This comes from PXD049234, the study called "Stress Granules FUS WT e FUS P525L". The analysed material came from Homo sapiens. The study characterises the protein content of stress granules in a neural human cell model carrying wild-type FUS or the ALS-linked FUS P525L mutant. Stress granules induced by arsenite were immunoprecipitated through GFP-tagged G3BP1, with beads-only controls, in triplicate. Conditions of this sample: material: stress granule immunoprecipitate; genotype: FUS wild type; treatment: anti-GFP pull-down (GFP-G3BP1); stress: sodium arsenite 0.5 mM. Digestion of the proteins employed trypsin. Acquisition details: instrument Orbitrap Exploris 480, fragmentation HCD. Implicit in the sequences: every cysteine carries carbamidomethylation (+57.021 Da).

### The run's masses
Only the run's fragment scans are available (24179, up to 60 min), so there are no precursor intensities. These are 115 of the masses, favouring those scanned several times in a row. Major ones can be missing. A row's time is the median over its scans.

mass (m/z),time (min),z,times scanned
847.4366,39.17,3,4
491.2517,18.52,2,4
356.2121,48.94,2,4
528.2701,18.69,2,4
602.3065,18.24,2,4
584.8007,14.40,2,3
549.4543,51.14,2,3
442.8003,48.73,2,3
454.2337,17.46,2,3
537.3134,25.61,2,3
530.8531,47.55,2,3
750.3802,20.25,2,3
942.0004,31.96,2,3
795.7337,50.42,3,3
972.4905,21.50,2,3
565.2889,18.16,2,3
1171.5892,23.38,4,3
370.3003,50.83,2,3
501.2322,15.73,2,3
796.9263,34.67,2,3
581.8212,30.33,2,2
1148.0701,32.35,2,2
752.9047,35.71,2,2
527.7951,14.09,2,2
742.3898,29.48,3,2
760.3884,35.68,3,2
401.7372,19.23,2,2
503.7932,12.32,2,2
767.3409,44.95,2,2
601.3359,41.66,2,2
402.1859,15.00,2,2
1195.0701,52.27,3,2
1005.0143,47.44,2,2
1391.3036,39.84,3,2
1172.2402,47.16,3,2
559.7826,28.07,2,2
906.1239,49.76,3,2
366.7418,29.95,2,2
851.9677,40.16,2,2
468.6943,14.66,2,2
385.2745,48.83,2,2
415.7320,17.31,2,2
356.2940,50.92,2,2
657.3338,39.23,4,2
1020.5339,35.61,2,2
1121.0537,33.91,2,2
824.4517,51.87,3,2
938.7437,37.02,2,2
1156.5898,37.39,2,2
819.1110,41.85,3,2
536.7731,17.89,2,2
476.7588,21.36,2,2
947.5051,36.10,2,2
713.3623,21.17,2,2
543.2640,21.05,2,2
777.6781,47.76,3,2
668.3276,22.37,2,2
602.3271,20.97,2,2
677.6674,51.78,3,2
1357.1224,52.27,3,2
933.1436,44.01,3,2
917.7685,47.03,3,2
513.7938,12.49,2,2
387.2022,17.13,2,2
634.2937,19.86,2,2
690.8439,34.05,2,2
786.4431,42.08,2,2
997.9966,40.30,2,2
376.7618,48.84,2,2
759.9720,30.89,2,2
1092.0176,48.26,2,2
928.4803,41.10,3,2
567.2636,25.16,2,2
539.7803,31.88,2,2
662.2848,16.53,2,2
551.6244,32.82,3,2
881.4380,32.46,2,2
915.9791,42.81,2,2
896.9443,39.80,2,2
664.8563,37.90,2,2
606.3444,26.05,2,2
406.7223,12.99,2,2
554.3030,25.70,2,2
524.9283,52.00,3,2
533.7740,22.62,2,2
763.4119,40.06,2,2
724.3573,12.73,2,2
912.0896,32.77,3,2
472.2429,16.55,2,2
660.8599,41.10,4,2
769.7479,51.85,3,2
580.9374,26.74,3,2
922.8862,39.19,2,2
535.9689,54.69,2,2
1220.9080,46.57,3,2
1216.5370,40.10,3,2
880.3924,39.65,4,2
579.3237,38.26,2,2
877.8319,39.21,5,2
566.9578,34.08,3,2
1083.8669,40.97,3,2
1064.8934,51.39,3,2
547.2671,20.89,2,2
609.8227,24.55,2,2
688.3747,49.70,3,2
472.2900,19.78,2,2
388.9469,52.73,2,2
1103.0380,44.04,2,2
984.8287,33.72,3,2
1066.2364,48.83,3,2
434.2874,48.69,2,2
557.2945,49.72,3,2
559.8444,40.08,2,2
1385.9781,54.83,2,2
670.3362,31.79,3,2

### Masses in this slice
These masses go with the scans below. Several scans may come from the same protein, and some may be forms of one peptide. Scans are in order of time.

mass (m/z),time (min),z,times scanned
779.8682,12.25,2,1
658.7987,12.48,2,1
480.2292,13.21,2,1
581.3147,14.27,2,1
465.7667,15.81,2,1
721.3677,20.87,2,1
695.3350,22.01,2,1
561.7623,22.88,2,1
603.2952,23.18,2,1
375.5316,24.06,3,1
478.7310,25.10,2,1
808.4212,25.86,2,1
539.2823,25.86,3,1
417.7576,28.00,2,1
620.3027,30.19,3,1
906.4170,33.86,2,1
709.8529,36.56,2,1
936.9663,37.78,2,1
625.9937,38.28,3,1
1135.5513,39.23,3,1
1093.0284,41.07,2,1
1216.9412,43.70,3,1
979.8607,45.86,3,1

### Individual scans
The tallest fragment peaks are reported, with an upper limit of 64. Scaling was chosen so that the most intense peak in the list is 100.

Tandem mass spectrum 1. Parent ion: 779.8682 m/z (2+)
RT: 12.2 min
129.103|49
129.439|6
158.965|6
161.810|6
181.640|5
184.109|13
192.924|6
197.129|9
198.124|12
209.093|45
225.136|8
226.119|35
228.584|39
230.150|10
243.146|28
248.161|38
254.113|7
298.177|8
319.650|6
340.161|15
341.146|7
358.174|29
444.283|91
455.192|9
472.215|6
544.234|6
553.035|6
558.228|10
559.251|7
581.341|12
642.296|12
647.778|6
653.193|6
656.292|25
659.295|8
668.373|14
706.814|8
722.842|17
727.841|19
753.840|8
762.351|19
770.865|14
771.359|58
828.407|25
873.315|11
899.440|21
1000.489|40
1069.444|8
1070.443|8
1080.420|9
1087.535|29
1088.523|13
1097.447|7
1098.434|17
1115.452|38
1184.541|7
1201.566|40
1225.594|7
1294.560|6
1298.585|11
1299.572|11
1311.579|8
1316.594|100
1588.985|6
Identified fragments: 248.16 (y2) | 444.28 (y4) | 581.34 (y5) | 668.37 (y6) | 828.41 (y7) | 899.44 (y8) | 1000.49 (y9) | 1087.54 (y10) | 1201.57 (y11) | 1316.59 (y12) | 722.84 (y13++) | 243.15 (b2) | 358.17 (b3) | 472.22 (b4) | 559.25 (b5) | 1115.45 (b10) | 558.23 (b10++) | 1311.58 (b12) | 656.29 (b12++) | 706.81 (b13++) | 129.10 (y1-H2O) | 230.15 (y2-H2O) | 1184.54 (y11-NH3) | 1298.59 (y12-H2O) | 1299.57 (y12-NH3) | 225.14 (b2-H2O) | 226.12 (b2-NH3) | 340.16 (b3-H2O) | 341.15 (b3-NH3) | 455.19 (b4-NH3) | 1097.45 (b10-H2O) | 1098.43 (b10-NH3) | 1294.56 (b12-NH3) | 647.78 (b12-NH3++) | 770.87 (prec-H2O++) | 771.36 (prec-NH3++) | 197.13 (int PV) | 298.18 (int PVT)
Top candidate: NKDNSTACSHPVTK (99%)

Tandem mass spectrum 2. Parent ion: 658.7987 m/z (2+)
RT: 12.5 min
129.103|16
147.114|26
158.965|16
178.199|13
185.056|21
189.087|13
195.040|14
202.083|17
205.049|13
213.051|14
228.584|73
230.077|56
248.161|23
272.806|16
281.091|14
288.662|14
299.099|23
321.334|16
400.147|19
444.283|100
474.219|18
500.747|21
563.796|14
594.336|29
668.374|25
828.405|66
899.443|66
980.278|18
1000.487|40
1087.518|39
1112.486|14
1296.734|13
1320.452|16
Compared with scan 1, the neutral mass is about 242.14 Da lighter. The peaks in common include that scan's y2, y4, y6, y7, y8, y9 and y10. Moved by the same mass: scan 1's b4 to 230.08 (b2 here).
Identified fragments: 147.11 (y1) | 248.16 (y2) | 444.28 (y4) | 668.37 (y6) | 828.41 (y7) | 899.44 (y8) | 1000.49 (y9) | 500.75 (y9++) | 1087.52 (y10) | 230.08 (b2) | 129.10 (y1-H2O) | 213.05 (b2-NH3) | 299.10 (b3-H2O) | 400.15 (b4-H2O) | 202.08 (a2) | 189.09 (int ST)
Top candidate: DNSTACSHPVTK (99%)

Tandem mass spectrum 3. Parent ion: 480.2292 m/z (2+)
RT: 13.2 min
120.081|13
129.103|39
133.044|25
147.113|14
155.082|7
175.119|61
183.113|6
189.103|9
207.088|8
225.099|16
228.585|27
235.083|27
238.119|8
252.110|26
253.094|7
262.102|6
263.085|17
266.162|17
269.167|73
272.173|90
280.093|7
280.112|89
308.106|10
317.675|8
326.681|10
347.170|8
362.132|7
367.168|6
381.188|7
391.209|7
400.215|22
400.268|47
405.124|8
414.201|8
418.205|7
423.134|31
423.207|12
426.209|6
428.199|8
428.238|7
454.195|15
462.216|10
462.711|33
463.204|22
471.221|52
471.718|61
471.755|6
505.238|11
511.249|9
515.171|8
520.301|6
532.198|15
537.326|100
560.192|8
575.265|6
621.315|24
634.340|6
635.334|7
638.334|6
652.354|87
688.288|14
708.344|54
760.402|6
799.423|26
Identified fragments: 175.12 (y1) | 272.17 (y2) | 400.27 (y3) | 537.33 (y4) | 269.17 (y4++) | 652.35 (y5) | 326.68 (y5++) | 799.42 (y6) | 400.22 (y6++) | 308.11 (b2) | 423.13 (b3) | 560.19 (b4) | 688.29 (b5) | 520.30 (y4-NH3) | 634.34 (y5-H2O) | 317.68 (y5-H2O++) | 391.21 (y6-H2O++) | 405.12 (b3-H2O) | 133.04 (a1) | 280.11 (a2) | 532.20 (a4) | 471.22 (prec-H2O++) | 471.72 (prec-NH3++) | 225.10 (int DH-CO) | 253.09 (int DH) | 266.16 (int HK) | 381.19 (int DHK) | 120.08 (F immonium)
Top candidate: CFDHKPR (99%)

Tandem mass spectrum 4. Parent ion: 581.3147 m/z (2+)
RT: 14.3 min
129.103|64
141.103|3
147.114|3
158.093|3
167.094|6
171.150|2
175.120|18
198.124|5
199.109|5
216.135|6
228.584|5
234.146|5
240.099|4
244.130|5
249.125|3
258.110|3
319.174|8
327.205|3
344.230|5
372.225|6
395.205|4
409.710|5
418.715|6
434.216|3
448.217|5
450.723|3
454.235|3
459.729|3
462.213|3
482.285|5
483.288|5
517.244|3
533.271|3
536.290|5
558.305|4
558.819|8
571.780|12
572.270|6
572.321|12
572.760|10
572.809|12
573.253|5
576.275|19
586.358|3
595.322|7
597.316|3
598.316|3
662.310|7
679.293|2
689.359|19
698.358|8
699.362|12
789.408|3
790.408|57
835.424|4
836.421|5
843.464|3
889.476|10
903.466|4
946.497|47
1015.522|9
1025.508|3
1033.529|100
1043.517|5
Identified fragments: 175.12 (y1) | 319.17 (y3) | 448.22 (y4) | 576.28 (y5) | 689.36 (y6) | 790.41 (y7) | 889.48 (y8) | 946.50 (y9) | 1033.53 (y10) | 216.14 (b2) | 372.23 (b4) | 586.36 (b6) | 843.46 (b8) | 158.09 (y1-NH3) | 1015.52 (y10-H2O) | 198.12 (b2-H2O) | 199.11 (b2-NH3) | 344.23 (a4) | 572.81 (prec-NH3++) | 240.10 (int QE-H2O) | 244.13 (int SGV) | 258.11 (int QE)
Top candidate: KSGVTIQESGR (99%)

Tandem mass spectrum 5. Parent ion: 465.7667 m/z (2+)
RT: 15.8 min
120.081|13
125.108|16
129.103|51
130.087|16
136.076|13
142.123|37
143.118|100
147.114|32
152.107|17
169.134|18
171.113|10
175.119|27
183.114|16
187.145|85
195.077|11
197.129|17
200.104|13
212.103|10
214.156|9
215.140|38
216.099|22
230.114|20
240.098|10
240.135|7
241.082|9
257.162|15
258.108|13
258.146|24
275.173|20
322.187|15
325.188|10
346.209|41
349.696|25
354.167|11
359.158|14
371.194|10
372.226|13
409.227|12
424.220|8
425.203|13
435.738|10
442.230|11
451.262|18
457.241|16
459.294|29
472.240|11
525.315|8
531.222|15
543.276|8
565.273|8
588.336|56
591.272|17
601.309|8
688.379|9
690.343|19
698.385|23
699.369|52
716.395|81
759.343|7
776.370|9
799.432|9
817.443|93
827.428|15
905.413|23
Identified fragments: 147.11 (y1) | 275.17 (y2) | 346.21 (y3) | 459.29 (y4) | 588.34 (y5) | 716.40 (y6) | 817.44 (y7) | 409.23 (y7++) | 215.14 (b2) | 472.24 (b4) | 129.10 (y1-H2O) | 130.09 (y1-NH3) | 257.16 (y2-H2O) | 258.15 (y2-NH3) | 698.39 (y6-H2O) | 699.37 (y6-NH3) | 349.70 (y6-H2O++) | 799.43 (y7-H2O) | 197.13 (b2-H2O) | 325.19 (b3-H2O) | 187.15 (a2) | 200.10 (int AQ) | 212.10 (int TQ-H2O) | 230.11 (int TQ) | 240.10 (int QE-H2O) | 258.11 (int QE) | 359.16 (int TQE) | 371.19 (int QEL) | 442.23 (int QELA)
Top candidate: LTQELAQK (99%)

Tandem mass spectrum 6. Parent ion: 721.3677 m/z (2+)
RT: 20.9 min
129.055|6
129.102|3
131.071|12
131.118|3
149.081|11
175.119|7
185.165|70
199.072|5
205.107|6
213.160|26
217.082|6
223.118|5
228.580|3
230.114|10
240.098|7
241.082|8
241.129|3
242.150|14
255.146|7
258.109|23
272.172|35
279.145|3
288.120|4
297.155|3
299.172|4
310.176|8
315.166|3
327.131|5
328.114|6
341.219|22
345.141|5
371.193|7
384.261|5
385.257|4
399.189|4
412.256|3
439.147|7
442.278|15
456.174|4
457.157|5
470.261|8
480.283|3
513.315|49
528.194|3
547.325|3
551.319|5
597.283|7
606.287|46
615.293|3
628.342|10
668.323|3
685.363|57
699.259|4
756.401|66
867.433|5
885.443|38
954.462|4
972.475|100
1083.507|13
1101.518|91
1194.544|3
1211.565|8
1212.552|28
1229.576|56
Identified fragments: 175.12 (y1) | 272.17 (y2) | 385.26 (y3) | 442.28 (y4) | 513.32 (y5) | 628.34 (y6) | 685.36 (y7) | 756.40 (y8) | 885.44 (y9) | 972.48 (y10) | 1101.52 (y11) | 1229.58 (y12) | 615.29 (y12++) | 213.16 (b2) | 341.22 (b3) | 470.26 (b4) | 255.15 (y2-NH3) | 867.43 (y9-H2O) | 954.46 (y10-H2O) | 1083.51 (y11-H2O) | 1211.57 (y12-H2O) | 1212.55 (y12-NH3) | 606.29 (y12-H2O++) | 668.32 (b6-H2O) | 185.17 (a2) | 199.07 (int ES-H2O) | 217.08 (int ES) | 230.11 (int QE-CO) | 240.10 (int QE-H2O) | 242.15 (int IQ) | 258.11 (int QE) | 288.12 (int SEA) | 327.13 (int QES-H2O) | 345.14 (int QES) | 371.19 (int IQE)
Top candidate: VIQESEAGDAGLPR (99%)

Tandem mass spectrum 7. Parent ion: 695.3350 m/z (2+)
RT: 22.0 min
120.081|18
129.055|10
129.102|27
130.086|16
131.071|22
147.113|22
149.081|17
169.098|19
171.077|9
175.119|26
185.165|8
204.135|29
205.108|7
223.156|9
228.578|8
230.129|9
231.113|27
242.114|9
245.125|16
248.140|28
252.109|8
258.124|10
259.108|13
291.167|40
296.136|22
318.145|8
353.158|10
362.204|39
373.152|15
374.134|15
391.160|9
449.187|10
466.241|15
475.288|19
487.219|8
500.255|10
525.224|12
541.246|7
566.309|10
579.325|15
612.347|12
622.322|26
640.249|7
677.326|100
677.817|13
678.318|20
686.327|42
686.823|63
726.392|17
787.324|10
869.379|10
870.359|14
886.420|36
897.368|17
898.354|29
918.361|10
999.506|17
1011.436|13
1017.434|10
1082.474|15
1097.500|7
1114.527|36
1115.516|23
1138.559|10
Identified fragments: 147.11 (y1) | 204.14 (y2) | 291.17 (y3) | 362.20 (y4) | 475.29 (y5) | 612.35 (y6) | 726.39 (y7) | 886.42 (y8) | 999.51 (y9) | 500.26 (y9++) | 1114.53 (y10) | 391.16 (b3) | 129.10 (y1-H2O) | 130.09 (y1-NH3) | 1097.50 (y10-NH3) | 258.12 (b2-H2O) | 259.11 (b2-NH3) | 373.15 (b3-H2O) | 374.13 (b3-NH3) | 487.22 (b4-NH3) | 897.37 (b7-H2O) | 898.35 (b7-NH3) | 449.19 (b7-H2O++) | 1011.44 (b8-NH3) | 1082.47 (b9-NH3) | 541.25 (b9-H2O++) | 248.14 (a2) | 686.33 (prec-H2O++) | 686.82 (prec-NH3++) | 252.11 (int NH) | 525.22 (int LCNH) | 120.08 (F immonium)
Top candidate: QFDLCNHIASGK (99%)

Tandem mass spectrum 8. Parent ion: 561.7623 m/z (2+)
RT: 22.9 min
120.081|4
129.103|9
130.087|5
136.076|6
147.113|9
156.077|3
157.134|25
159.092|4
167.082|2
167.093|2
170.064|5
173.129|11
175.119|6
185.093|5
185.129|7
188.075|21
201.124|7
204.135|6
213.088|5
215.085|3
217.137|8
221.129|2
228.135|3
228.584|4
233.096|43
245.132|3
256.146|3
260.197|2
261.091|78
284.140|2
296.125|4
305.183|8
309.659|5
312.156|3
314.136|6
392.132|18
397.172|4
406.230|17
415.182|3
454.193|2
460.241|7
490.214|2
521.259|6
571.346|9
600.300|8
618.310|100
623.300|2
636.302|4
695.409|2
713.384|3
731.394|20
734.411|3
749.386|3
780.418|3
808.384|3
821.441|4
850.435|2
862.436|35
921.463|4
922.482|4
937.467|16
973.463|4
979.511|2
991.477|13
Identified fragments: 147.11 (y1) | 204.14 (y2) | 305.18 (y3) | 406.23 (y4) | 521.26 (y5) | 618.31 (y6) | 309.66 (y6++) | 731.39 (y7) | 862.44 (y8) | 991.48 (y9) | 261.09 (b2) | 392.13 (b3) | 129.10 (y1-H2O) | 130.09 (y1-NH3) | 600.30 (y6-H2O) | 713.38 (y7-H2O) | 973.46 (y9-H2O) | 233.10 (a2) | 185.09 (int PD-CO) | 213.09 (int PD) | 217.14 (int ML-CO) | 245.13 (int ML) | 296.13 (int PDT-H2O) | 314.14 (int PDT) | 415.18 (int PDTT)
Top candidate: MEMLPDTTGK (99%)

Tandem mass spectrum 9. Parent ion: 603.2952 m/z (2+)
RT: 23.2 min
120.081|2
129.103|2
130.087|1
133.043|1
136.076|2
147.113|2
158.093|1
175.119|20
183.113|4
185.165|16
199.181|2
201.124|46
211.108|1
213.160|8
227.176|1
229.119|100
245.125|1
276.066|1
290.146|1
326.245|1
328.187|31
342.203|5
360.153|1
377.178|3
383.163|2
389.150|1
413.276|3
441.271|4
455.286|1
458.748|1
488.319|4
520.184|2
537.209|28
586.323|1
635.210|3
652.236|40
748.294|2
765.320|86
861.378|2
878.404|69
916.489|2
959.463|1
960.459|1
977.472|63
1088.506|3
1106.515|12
Identified fragments: 175.12 (y1) | 290.15 (y2) | 377.18 (y3) | 537.21 (y4) | 652.24 (y5) | 765.32 (y6) | 383.16 (y6++) | 878.40 (y7) | 977.47 (y8) | 1106.52 (y9) | 229.12 (b2) | 328.19 (b3) | 441.27 (b4) | 158.09 (y1-NH3) | 360.15 (y3-NH3) | 520.18 (y4-NH3) | 635.21 (y5-NH3) | 748.29 (y6-NH3) | 861.38 (y7-NH3) | 959.46 (y8-H2O) | 1088.51 (y9-H2O) | 211.11 (b2-H2O) | 201.12 (a2) | 413.28 (a4) | 185.17 (int VI-CO) | 199.18 (int IL-CO) | 213.16 (int VI) | 227.18 (int IL) | 276.07 (int DC) | 326.25 (int VIL) | 342.20 (int EVI) | 389.15 (int LDC) | 455.29 (int EVIL) | 133.04 (C(cam) immonium) | 960.46 (y8-H2O isotope)
Top candidate: VEVILDCSDR (99%)

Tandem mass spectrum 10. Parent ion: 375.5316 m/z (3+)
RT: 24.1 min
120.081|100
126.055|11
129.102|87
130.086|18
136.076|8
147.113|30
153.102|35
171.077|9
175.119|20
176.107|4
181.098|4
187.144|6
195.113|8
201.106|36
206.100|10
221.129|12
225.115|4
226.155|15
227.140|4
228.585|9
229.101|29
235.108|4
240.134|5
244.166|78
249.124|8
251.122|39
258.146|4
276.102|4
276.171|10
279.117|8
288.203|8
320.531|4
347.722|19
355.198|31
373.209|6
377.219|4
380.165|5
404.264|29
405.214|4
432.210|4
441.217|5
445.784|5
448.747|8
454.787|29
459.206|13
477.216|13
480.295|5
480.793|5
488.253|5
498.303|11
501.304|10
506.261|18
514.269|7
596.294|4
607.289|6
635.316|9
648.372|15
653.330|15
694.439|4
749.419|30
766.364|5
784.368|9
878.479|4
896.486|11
Identified fragments: 147.11 (y1) | 244.17 (y2) | 373.21 (y3) | 501.30 (y4) | 648.37 (y5) | 749.42 (y6) | 896.49 (y7) | 448.75 (y7++) | 514.27 (y8++) | 229.10 (b2) | 477.22 (b4) | 441.22 (b7++) | 129.10 (y1-H2O) | 130.09 (y1-NH3) | 226.16 (y2-H2O) | 227.14 (y2-NH3) | 355.20 (y3-H2O) | 878.48 (y7-H2O) | 459.21 (b4-H2O) | 432.21 (b7-H2O++) | 201.11 (a2) | 221.13 (int FT-CO) | 240.13 (int KE-H2O) | 249.12 (int FT) | 251.12 (int MF-CO) | 258.15 (int KE) | 276.17 (int FK) | 279.12 (int MF) | 377.22 (int TFK) | 380.17 (int MFT) | 405.21 (int FKE) | 506.26 (int TFKE) | 120.08 (F immonium)
Top candidate: PMFTFKEPK (99%)

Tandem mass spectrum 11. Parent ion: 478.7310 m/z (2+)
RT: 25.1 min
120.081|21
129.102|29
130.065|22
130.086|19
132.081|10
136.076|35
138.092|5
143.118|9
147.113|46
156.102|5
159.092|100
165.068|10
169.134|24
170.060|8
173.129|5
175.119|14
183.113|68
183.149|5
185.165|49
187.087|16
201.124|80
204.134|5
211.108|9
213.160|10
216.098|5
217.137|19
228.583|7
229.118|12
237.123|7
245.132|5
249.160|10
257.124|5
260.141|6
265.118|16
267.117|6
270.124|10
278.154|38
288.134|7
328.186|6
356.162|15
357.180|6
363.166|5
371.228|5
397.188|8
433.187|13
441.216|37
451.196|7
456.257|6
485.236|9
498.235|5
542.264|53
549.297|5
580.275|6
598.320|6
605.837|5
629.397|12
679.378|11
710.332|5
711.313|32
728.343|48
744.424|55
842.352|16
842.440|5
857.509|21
Identified fragments: 147.11 (y1) | 278.15 (y2) | 441.22 (y3) | 542.26 (y4) | 728.34 (y5) | 229.12 (b2) | 129.10 (y1-H2O) | 130.09 (y1-NH3) | 260.14 (y2-H2O) | 710.33 (y5-H2O) | 711.31 (y5-NH3) | 356.16 (y5-NH3++) | 211.11 (b2-H2O) | 397.19 (b3-H2O) | 498.24 (b4-H2O) | 201.12 (a2) | 237.12 (int TY-CO) | 265.12 (int TY) | 270.12 (int WT-H2O) | 288.13 (int WT) | 433.19 (int WTY-H2O) | 451.20 (int WTY) | 136.08 (Y immonium) | 159.09 (W immonium)
Top candidate: EVWTYMK (99%)

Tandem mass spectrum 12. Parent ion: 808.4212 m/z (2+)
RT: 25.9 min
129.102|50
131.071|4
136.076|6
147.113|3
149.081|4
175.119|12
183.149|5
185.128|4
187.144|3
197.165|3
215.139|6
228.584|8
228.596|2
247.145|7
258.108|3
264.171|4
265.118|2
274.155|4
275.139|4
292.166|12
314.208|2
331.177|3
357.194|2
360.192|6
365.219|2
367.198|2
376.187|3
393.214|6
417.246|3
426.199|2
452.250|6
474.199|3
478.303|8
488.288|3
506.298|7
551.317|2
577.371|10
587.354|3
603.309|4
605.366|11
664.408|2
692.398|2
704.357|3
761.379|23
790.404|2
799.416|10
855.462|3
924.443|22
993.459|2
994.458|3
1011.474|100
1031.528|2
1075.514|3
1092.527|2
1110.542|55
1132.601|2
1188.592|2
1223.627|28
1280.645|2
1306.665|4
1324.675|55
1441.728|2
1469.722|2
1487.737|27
Identified fragments: 175.12 (y1) | 417.25 (y3) | 603.31 (y5) | 704.36 (y6) | 761.38 (y7) | 924.44 (y8) | 1011.47 (y9) | 1110.54 (y10) | 1223.63 (y11) | 1324.68 (y12) | 1487.74 (y13) | 292.17 (b2) | 393.21 (b3) | 506.30 (b4) | 605.37 (b5) | 692.40 (b6) | 855.46 (b7) | 1441.73 (b13) | 993.46 (y9-H2O) | 1092.53 (y10-H2O) | 1306.67 (y12-H2O) | 1469.72 (y13-H2O) | 274.16 (b2-H2O) | 275.14 (b2-NH3) | 376.19 (b3-NH3) | 488.29 (b4-H2O) | 587.35 (b5-H2O) | 264.17 (a2) | 365.22 (a3) | 478.30 (a4) | 577.37 (a5) | 664.41 (a6) | 799.42 (prec-H2O++) | 187.14 (int TL-CO) | 215.14 (int TL) | 265.12 (int YT) | 314.21 (int TLV) | 136.08 (Y immonium)
Top candidate: KYTLVSYGTGELER (99%)

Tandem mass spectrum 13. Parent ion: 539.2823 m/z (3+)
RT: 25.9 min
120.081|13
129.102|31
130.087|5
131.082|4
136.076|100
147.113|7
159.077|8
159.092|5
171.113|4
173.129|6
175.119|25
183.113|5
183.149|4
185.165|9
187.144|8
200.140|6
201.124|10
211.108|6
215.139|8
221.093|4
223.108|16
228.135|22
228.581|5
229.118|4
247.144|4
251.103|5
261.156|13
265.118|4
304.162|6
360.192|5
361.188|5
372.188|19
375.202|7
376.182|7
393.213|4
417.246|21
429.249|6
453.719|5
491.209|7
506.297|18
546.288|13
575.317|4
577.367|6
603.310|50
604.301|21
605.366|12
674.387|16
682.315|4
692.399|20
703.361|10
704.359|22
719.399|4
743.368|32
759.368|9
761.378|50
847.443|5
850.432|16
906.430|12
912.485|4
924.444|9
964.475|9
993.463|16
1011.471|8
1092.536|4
Same neutral mass as scan 12, in a different charge state and at about the same time. The peaks in common include that scan's b6, y1, y3, y5, y6, y7, y8 and y9.
Identified fragments: 175.12 (y1) | 304.16 (y2) | 417.25 (y3) | 546.29 (y4) | 603.31 (y5) | 704.36 (y6) | 761.38 (y7) | 924.44 (y8) | 1011.47 (y9) | 393.21 (b3) | 506.30 (b4) | 605.37 (b5) | 692.40 (b6) | 912.49 (b8) | 743.37 (y7-H2O) | 372.19 (y7-H2O++) | 906.43 (y8-H2O) | 453.72 (y8-H2O++) | 993.46 (y9-H2O) | 1092.54 (y10-H2O) | 375.20 (b3-H2O) | 674.39 (b6-H2O) | 577.37 (a5) | 131.08 (int GT-CO) | 159.08 (int GT) | 187.14 (int TL-CO) | 215.14 (int TL) | 221.09 (int YG) | 223.11 (int SY-CO) | 251.10 (int SY) | 265.12 (int YT) | 136.08 (Y immonium)
Top candidate: KYTLVSYGTGELER (99%)

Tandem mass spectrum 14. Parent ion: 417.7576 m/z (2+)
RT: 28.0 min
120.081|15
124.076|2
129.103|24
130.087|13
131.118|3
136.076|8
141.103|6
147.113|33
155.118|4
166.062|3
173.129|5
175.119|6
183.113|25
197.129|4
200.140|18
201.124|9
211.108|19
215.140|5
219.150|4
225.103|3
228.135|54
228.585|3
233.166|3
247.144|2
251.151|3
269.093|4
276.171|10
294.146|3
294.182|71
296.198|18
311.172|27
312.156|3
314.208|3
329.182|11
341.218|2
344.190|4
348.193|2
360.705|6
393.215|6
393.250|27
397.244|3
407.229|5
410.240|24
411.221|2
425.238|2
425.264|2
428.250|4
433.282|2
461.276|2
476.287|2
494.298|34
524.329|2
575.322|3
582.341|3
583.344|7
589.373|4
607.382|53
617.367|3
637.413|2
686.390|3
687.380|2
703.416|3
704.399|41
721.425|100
Identified fragments: 147.11 (y1) | 294.18 (y2) | 393.25 (y3) | 494.30 (y4) | 607.38 (y5) | 721.43 (y6) | 228.14 (b2) | 341.22 (b3) | 129.10 (y1-H2O) | 130.09 (y1-NH3) | 276.17 (y2-H2O) | 476.29 (y4-H2O) | 589.37 (y5-H2O) | 703.42 (y6-H2O) | 704.40 (y6-NH3) | 211.11 (b2-NH3) | 425.24 (b4-NH3) | 200.14 (a2) | 173.13 (int TV-CO) | 183.11 (int TV-H2O) | 197.13 (int LT-H2O) | 201.12 (int TV) | 215.14 (int LT) | 219.15 (int VF-CO) | 247.14 (int VF) | 296.20 (int LTV-H2O) | 311.17 (int NLT-H2O) | 314.21 (int LTV) | 329.18 (int NLT) | 348.19 (int TVF) | 428.25 (int NLTV) | 461.28 (int LTVF) | 120.08 (F immonium)
Top candidate: INLTVFK (99%)

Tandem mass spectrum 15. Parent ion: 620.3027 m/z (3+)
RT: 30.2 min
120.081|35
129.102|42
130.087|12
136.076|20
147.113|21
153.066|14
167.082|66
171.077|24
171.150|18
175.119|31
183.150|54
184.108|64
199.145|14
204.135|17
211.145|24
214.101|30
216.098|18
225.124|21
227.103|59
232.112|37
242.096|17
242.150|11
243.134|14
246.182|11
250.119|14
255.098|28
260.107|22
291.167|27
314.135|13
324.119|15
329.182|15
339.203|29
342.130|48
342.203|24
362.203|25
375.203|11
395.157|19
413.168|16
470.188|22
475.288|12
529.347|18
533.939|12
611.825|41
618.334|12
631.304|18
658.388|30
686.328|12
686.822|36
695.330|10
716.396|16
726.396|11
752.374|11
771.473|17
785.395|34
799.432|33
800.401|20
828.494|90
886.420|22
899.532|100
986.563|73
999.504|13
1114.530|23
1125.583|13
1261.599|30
Compared with scan 7, the neutral mass is about 469.23 Da heavier. The peaks in common include that scan's y2, y3, y4, y5, y7, y8, y9 and y10.
Identified fragments: 147.11 (y1) | 204.14 (y2) | 291.17 (y3) | 362.20 (y4) | 475.29 (y5) | 726.40 (y7) | 886.42 (y8) | 999.50 (y9) | 1114.53 (y10) | 1261.60 (y11) | 631.30 (y11++) | 695.33 (y12++) | 800.40 (y14++) | 533.94 (y14+++) | 260.11 (b2) | 129.10 (y1-H2O) | 130.09 (y1-NH3) | 686.33 (y12-H2O++) | 686.82 (y12-NH3++) | 242.10 (b2-H2O) | 232.11 (a2) | 216.10 (int ASG) | 329.18 (int IASG) | 339.20 (int PLQ) | 120.08 (F immonium)
Top candidate: QMPLQFDLCNHIASGK (99%)

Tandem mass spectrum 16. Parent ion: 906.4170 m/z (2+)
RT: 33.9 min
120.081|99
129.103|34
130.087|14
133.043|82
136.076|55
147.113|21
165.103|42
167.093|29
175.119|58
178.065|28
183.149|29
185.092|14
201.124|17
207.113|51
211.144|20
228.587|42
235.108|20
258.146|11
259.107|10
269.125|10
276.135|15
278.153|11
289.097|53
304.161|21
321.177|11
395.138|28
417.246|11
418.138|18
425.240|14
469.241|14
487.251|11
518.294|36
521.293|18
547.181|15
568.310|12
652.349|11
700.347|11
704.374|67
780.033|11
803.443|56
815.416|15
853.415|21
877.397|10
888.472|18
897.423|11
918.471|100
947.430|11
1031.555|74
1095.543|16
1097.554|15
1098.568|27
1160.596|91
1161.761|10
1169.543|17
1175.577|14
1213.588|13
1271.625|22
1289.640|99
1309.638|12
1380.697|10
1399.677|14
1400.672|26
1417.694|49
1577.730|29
Identified fragments: 175.12 (y1) | 304.16 (y2) | 417.25 (y3) | 518.29 (y4) | 704.37 (y5) | 803.44 (y6) | 918.47 (y7) | 1031.56 (y8) | 1160.60 (y9) | 1289.64 (y10) | 1417.69 (y11) | 1577.73 (y12) | 235.11 (b2) | 395.14 (b3) | 1271.63 (y10-H2O) | 1399.68 (y11-H2O) | 1400.67 (y11-NH3) | 700.35 (y11-H2O++) | 207.11 (a2) | 289.10 (int CQ) | 418.14 (int CQE) | 547.18 (int CQEE) | 133.04 (C(cam) immonium) | 136.08 (Y immonium)
Top candidate: AYCQEEIDVWTLER (99%)

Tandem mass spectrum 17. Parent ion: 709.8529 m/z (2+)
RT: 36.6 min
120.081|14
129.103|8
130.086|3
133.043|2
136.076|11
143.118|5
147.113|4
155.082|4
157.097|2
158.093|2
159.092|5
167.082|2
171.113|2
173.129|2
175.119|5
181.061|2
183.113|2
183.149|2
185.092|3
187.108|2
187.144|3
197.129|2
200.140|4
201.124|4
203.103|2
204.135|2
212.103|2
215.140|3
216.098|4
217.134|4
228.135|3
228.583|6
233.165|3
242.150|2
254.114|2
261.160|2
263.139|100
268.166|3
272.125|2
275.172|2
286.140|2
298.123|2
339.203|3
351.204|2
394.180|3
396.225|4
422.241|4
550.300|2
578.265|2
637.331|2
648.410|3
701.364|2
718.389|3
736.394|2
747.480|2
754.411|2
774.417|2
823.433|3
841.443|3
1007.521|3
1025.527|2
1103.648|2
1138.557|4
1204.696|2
Identified fragments: 263.14 (y2) | 394.18 (y3) | 578.27 (y5) | 155.08 (b2) | 268.17 (b3) | 396.23 (b4) | 754.41 (b8) | 841.44 (b9) | 1025.53 (b11) | 550.30 (b6-H2O) | 637.33 (b7-H2O) | 736.39 (b8-H2O) | 823.43 (b9-H2O) | 1007.52 (b11-H2O) | 1138.56 (b12-H2O) | 157.10 (int SP-CO) | 167.08 (int SP-H2O) | 185.09 (int SP) | 187.11 (int SV) | 242.15 (int LQ) | 254.11 (int SPS-H2O) | 272.13 (int SPS) | 339.20 (int PLQ) | 120.08 (F immonium)
Top candidate: GPLQTASVSPSMPF (99%)

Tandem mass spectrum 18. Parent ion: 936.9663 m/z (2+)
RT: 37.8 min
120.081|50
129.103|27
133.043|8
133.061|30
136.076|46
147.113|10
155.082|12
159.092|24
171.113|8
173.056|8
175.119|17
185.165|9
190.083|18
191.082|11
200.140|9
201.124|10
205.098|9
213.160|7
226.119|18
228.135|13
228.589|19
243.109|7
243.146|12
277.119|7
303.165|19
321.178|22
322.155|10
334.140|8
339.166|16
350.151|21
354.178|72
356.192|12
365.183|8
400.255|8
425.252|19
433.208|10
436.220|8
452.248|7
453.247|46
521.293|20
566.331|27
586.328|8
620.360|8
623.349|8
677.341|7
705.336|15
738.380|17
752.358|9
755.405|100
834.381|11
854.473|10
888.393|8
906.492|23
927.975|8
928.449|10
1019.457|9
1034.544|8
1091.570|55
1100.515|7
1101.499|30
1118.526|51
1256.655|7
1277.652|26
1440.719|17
Identified fragments: 133.06 (y1) | 190.08 (y2) | 303.17 (y3) | 755.41 (y8) | 854.47 (y9) | 350.15 (b2) | 705.34 (b5) | 834.38 (b6) | 1019.46 (b8) | 1118.53 (b9) | 173.06 (y2-NH3) | 738.38 (y8-NH3) | 888.39 (b7-NH3) | 1100.52 (b9-H2O) | 1101.50 (b9-NH3) | 322.16 (a2) | 677.34 (a5) | 928.45 (prec-NH3++) | 226.12 (int PGA) | 354.18 (int PGAQ) | 356.19 (int QNL) | 453.25 (int PGAQV) | 566.33 (int PGAQVL) | 136.08 (Y immonium) | 159.09 (W immonium)
Top candidate: YWQNLEANVPGAQVLGN (99%)

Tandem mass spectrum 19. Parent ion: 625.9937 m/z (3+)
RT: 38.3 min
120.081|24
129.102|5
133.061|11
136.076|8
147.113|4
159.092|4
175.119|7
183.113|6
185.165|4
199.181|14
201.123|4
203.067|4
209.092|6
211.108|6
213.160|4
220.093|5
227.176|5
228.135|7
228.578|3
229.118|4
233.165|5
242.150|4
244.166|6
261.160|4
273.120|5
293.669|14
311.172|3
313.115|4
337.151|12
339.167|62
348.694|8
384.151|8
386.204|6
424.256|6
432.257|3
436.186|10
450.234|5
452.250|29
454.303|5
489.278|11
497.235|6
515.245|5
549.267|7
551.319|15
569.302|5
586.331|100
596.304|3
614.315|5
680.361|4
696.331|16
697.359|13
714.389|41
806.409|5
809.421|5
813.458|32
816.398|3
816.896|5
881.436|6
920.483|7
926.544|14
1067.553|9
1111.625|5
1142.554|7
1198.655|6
Identified fragments: 147.11 (y1) | 436.19 (y3) | 549.27 (y4) | 696.33 (y5) | 809.42 (y6) | 1142.55 (y9) | 227.18 (b2) | 311.17 (b5++) | 920.48 (b8) | 1067.55 (b9) | 129.10 (y1-H2O) | 816.40 (y13-H2O++) | 816.90 (y13-NH3++) | 199.18 (a2) | 120.08 (F immonium)
Top candidate: LLQEHLGEFIFLCEK (99%)

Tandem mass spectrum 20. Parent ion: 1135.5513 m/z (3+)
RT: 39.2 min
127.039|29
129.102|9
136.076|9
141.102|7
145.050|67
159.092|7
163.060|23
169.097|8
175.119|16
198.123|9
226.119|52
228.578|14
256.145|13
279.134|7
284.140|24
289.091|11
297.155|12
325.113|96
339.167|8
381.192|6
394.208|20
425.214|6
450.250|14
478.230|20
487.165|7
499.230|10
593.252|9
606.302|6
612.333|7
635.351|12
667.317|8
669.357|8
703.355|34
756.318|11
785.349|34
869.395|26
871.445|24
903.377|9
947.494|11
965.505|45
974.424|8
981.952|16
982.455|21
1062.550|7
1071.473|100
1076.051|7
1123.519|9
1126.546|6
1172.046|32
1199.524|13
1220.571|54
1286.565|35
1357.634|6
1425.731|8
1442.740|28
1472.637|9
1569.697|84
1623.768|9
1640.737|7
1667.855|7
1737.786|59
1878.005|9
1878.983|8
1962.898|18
Identified fragments: 175.12 (y1) | 478.23 (y4) | 593.25 (y5) | 756.32 (y6) | 903.38 (y7) | 974.42 (y8) | 1071.47 (y9) | 1199.52 (y10) | 1286.57 (y11) | 1472.64 (y12) | 1569.70 (y13) | 785.35 (y13++) | 1640.74 (y14) | 1737.79 (y15) | 869.40 (y15++) | 1962.90 (y17) | 981.95 (y17++) | 1123.52 (y19++) | 1172.05 (y20++) | 1220.57 (y21++) | 612.33 (b7) | 669.36 (b8) | 965.51 (b11) | 1062.55 (b12) | 1442.74 (b15) | 1667.86 (b17) | 226.12 (b3-H2O) | 947.49 (b11-H2O) | 129.10 (a2) | 141.10 (int PA-CO) | 169.10 (int PA) | 256.15 (int PW-CO) | 284.14 (int PW) | 297.16 (int PAQ) | 381.19 (int PPW) | 394.21 (int PAQP) | 499.23 (int PWSQ) | 606.30 (int PPWPQ) | 667.32 (int PAPWSQ) | 703.36 (int PPPWPQ) | 136.08 (Y immonium) | 159.09 (W immonium) | 982.46 (y17++ isotope)
Top candidate: GVSSPIAGPAQPPPWPQPAPWSQPAFYDSSER (99%)

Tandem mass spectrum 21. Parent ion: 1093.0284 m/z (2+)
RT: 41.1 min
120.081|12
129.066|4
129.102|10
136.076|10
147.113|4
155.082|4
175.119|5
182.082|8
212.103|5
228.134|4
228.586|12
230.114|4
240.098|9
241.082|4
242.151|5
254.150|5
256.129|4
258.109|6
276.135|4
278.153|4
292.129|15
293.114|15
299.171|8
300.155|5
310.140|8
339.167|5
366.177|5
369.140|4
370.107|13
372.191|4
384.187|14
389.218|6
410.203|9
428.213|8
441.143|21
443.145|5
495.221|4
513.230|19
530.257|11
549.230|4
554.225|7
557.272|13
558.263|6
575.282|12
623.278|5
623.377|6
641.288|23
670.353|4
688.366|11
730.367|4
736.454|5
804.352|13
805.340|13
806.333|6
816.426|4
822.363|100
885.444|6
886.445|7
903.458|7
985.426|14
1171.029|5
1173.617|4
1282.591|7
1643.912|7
Identified fragments: 182.08 (y1) | 310.14 (y2) | 822.36 (y7) | 985.43 (y8) | 1282.59 (y11) | 300.16 (b3) | 428.21 (b4) | 575.28 (b5) | 688.37 (b6) | 816.43 (b7) | 903.46 (b8) | 292.13 (y2-H2O) | 293.11 (y2-NH3) | 549.23 (y4-H2O) | 804.35 (y7-H2O) | 805.34 (y7-NH3) | 410.20 (b4-H2O) | 557.27 (b5-H2O) | 670.35 (b6-H2O) | 885.44 (b8-H2O) | 155.08 (int PG) | 212.10 (int TQ-H2O) | 230.11 (int TQ) | 240.10 (int QE-H2O) | 242.15 (int LQ) | 256.13 (int PGT) | 258.11 (int QE) | 276.14 (int QF) | 299.17 (int GLQ) | 384.19 (int PGTQ) | 389.22 (int LQF) | 513.23 (int PGTQE) | 641.29 (int PGTQEQ) | 120.08 (F immonium) | 136.08 (Y immonium)
Top candidate: EGLQFIQSPLSYPGTQEQY (99%)

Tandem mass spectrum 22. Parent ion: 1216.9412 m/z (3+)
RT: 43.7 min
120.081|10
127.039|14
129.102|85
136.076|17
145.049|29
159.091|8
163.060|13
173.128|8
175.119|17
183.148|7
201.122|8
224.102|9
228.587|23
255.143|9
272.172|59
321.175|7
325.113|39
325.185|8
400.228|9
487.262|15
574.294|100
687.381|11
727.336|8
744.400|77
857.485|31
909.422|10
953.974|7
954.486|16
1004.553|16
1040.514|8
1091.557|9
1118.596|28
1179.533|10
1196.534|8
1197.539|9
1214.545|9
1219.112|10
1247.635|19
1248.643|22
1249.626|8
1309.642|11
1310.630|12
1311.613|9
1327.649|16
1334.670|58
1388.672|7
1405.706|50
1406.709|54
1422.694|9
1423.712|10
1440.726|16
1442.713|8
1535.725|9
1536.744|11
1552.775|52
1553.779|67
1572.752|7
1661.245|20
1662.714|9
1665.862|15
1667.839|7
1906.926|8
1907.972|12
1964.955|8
Identified fragments: 175.12 (y1) | 272.17 (y2) | 400.23 (y3) | 487.26 (y4) | 574.29 (y5) | 687.38 (y6) | 744.40 (y7) | 857.49 (y8) | 1004.55 (y9) | 1118.60 (y10) | 1247.64 (y11) | 1334.67 (y12) | 1405.71 (y13) | 1552.78 (y14) | 1665.86 (y15) | 1327.65 (b13) | 1440.73 (b14) | 255.14 (y2-NH3) | 1388.67 (y13-NH3) | 1197.54 (b12-NH3) | 1309.64 (b13-H2O) | 1310.63 (b13-NH3) | 1423.71 (b14-NH3) | 173.13 (int SL-CO) | 201.12 (int SL) | 325.19 (int PLN) | 120.08 (F immonium) | 1248.64 (y11 isotope) | 1406.71 (y13 isotope) | 1553.78 (y14 isotope)
Top candidate: EGTPLNNSNSSLLLMNGPGSLFASENFLGISSQPR (99%)

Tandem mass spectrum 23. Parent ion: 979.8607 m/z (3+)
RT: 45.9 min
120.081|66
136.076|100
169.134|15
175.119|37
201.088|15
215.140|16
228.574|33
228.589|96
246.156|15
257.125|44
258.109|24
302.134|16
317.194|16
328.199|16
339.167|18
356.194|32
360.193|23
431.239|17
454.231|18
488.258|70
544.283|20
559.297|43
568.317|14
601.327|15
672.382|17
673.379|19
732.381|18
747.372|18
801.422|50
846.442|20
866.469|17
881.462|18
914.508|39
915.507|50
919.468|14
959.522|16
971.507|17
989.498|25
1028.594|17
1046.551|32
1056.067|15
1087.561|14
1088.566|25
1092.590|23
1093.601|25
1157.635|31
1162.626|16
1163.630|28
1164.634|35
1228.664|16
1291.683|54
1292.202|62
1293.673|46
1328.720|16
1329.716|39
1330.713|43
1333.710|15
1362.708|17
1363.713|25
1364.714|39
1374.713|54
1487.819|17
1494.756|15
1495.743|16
Identified fragments: 175.12 (y1) | 246.16 (y2) | 317.19 (y3) | 431.24 (y4) | 488.26 (y5) | 559.30 (y6) | 672.38 (y7) | 801.42 (y8) | 914.51 (y9) | 1328.72 (y13) | 356.19 (b5) | 1333.71 (b14) | 1046.55 (y20-H2O++) | 328.20 (a5) | 257.13 (int NAA) | 302.13 (int TAE) | 360.19 (int PVY) | 136.08 (Y immonium)
Top candidate: VGAGAPVYLAAVLEYLTAEILELAGNAAR with a sodium ion in place of a proton (+21.982 Da); the site is not settled (40%)

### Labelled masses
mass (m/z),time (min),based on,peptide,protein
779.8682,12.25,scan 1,NKDNSTACSHPVTK,ZC3H7A
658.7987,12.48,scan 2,DNSTACSHPVTK,ZC3H7A
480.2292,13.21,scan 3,CFDHKPR,ZC3H7A
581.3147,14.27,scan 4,KSGVTIQESGR,a variant or close relative of SYNPO2
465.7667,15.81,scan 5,LTQELAQK,ZC3H7A
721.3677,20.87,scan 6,VIQESEAGDAGLPR,SYNPO2
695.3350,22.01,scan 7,QFDLCNHIASGK,ZC3H7A
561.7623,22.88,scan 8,MEMLPDTTGK,SYNPO2
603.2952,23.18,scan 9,VEVILDCSDR,SYNPO2
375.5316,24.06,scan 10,PMFTFKEPK,SYNPO2
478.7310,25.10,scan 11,EVWTYMK,ZC3H7A
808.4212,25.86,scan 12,KYTLVSYGTGELER,SYNPO2
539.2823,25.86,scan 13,KYTLVSYGTGELER,SYNPO2
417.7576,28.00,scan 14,INLTVFK,ZC3H7A
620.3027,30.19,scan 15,QMPLQFDLCNHIASGK,ZC3H7A
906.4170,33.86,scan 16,AYCQEEIDVWTLER,ZC3H7A
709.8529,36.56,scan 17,GPLQTASVSPSMPF,ZC3H7A
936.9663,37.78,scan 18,YWQNLEANVPGAQVLGN,ZC3H7A
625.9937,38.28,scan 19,LLQEHLGEFIFLCEK,ZC3H7A
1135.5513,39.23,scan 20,GVSSPIAGPAQPPPWPQPAPWSQPAFYDSSER,SYNPO2
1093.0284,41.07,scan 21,EGLQFIQSPLSYPGTQEQY,ZC3H7A
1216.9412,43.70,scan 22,EGTPLNNSNSSLLLMNGPGSLFASENFLGISSQPR,ZC3H7A
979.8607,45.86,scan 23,VGAGAPVYLAAVLEYLTAEILELAGNAAR with a sodium ion in place of a proton (+21.982 Da) (unlocalised) (only a guess),"H2AC21 (or a close relative), if the peptide is right"

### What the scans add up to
- Scans 1, 2, 3, 5, 7, 11, 14, 15, 16, 17, 18, 19, 21 and 22: 14 peptides of Zinc finger CCCH domain-containing protein 7A (ZC3H7A, Q8IWR0). These scans cover residues 17-35, 162-169, 308-321, 378-412, 524-537, 553-581, 587-600, 681-697, 767-782 and 800-806 of its 971 residues.
- Scans 4, 6, 8, 9, 10, 12, 13 and 20: 7 peptides of Synaptopodin-2 (SYNPO2, Q9UMS6) or of its close relatives.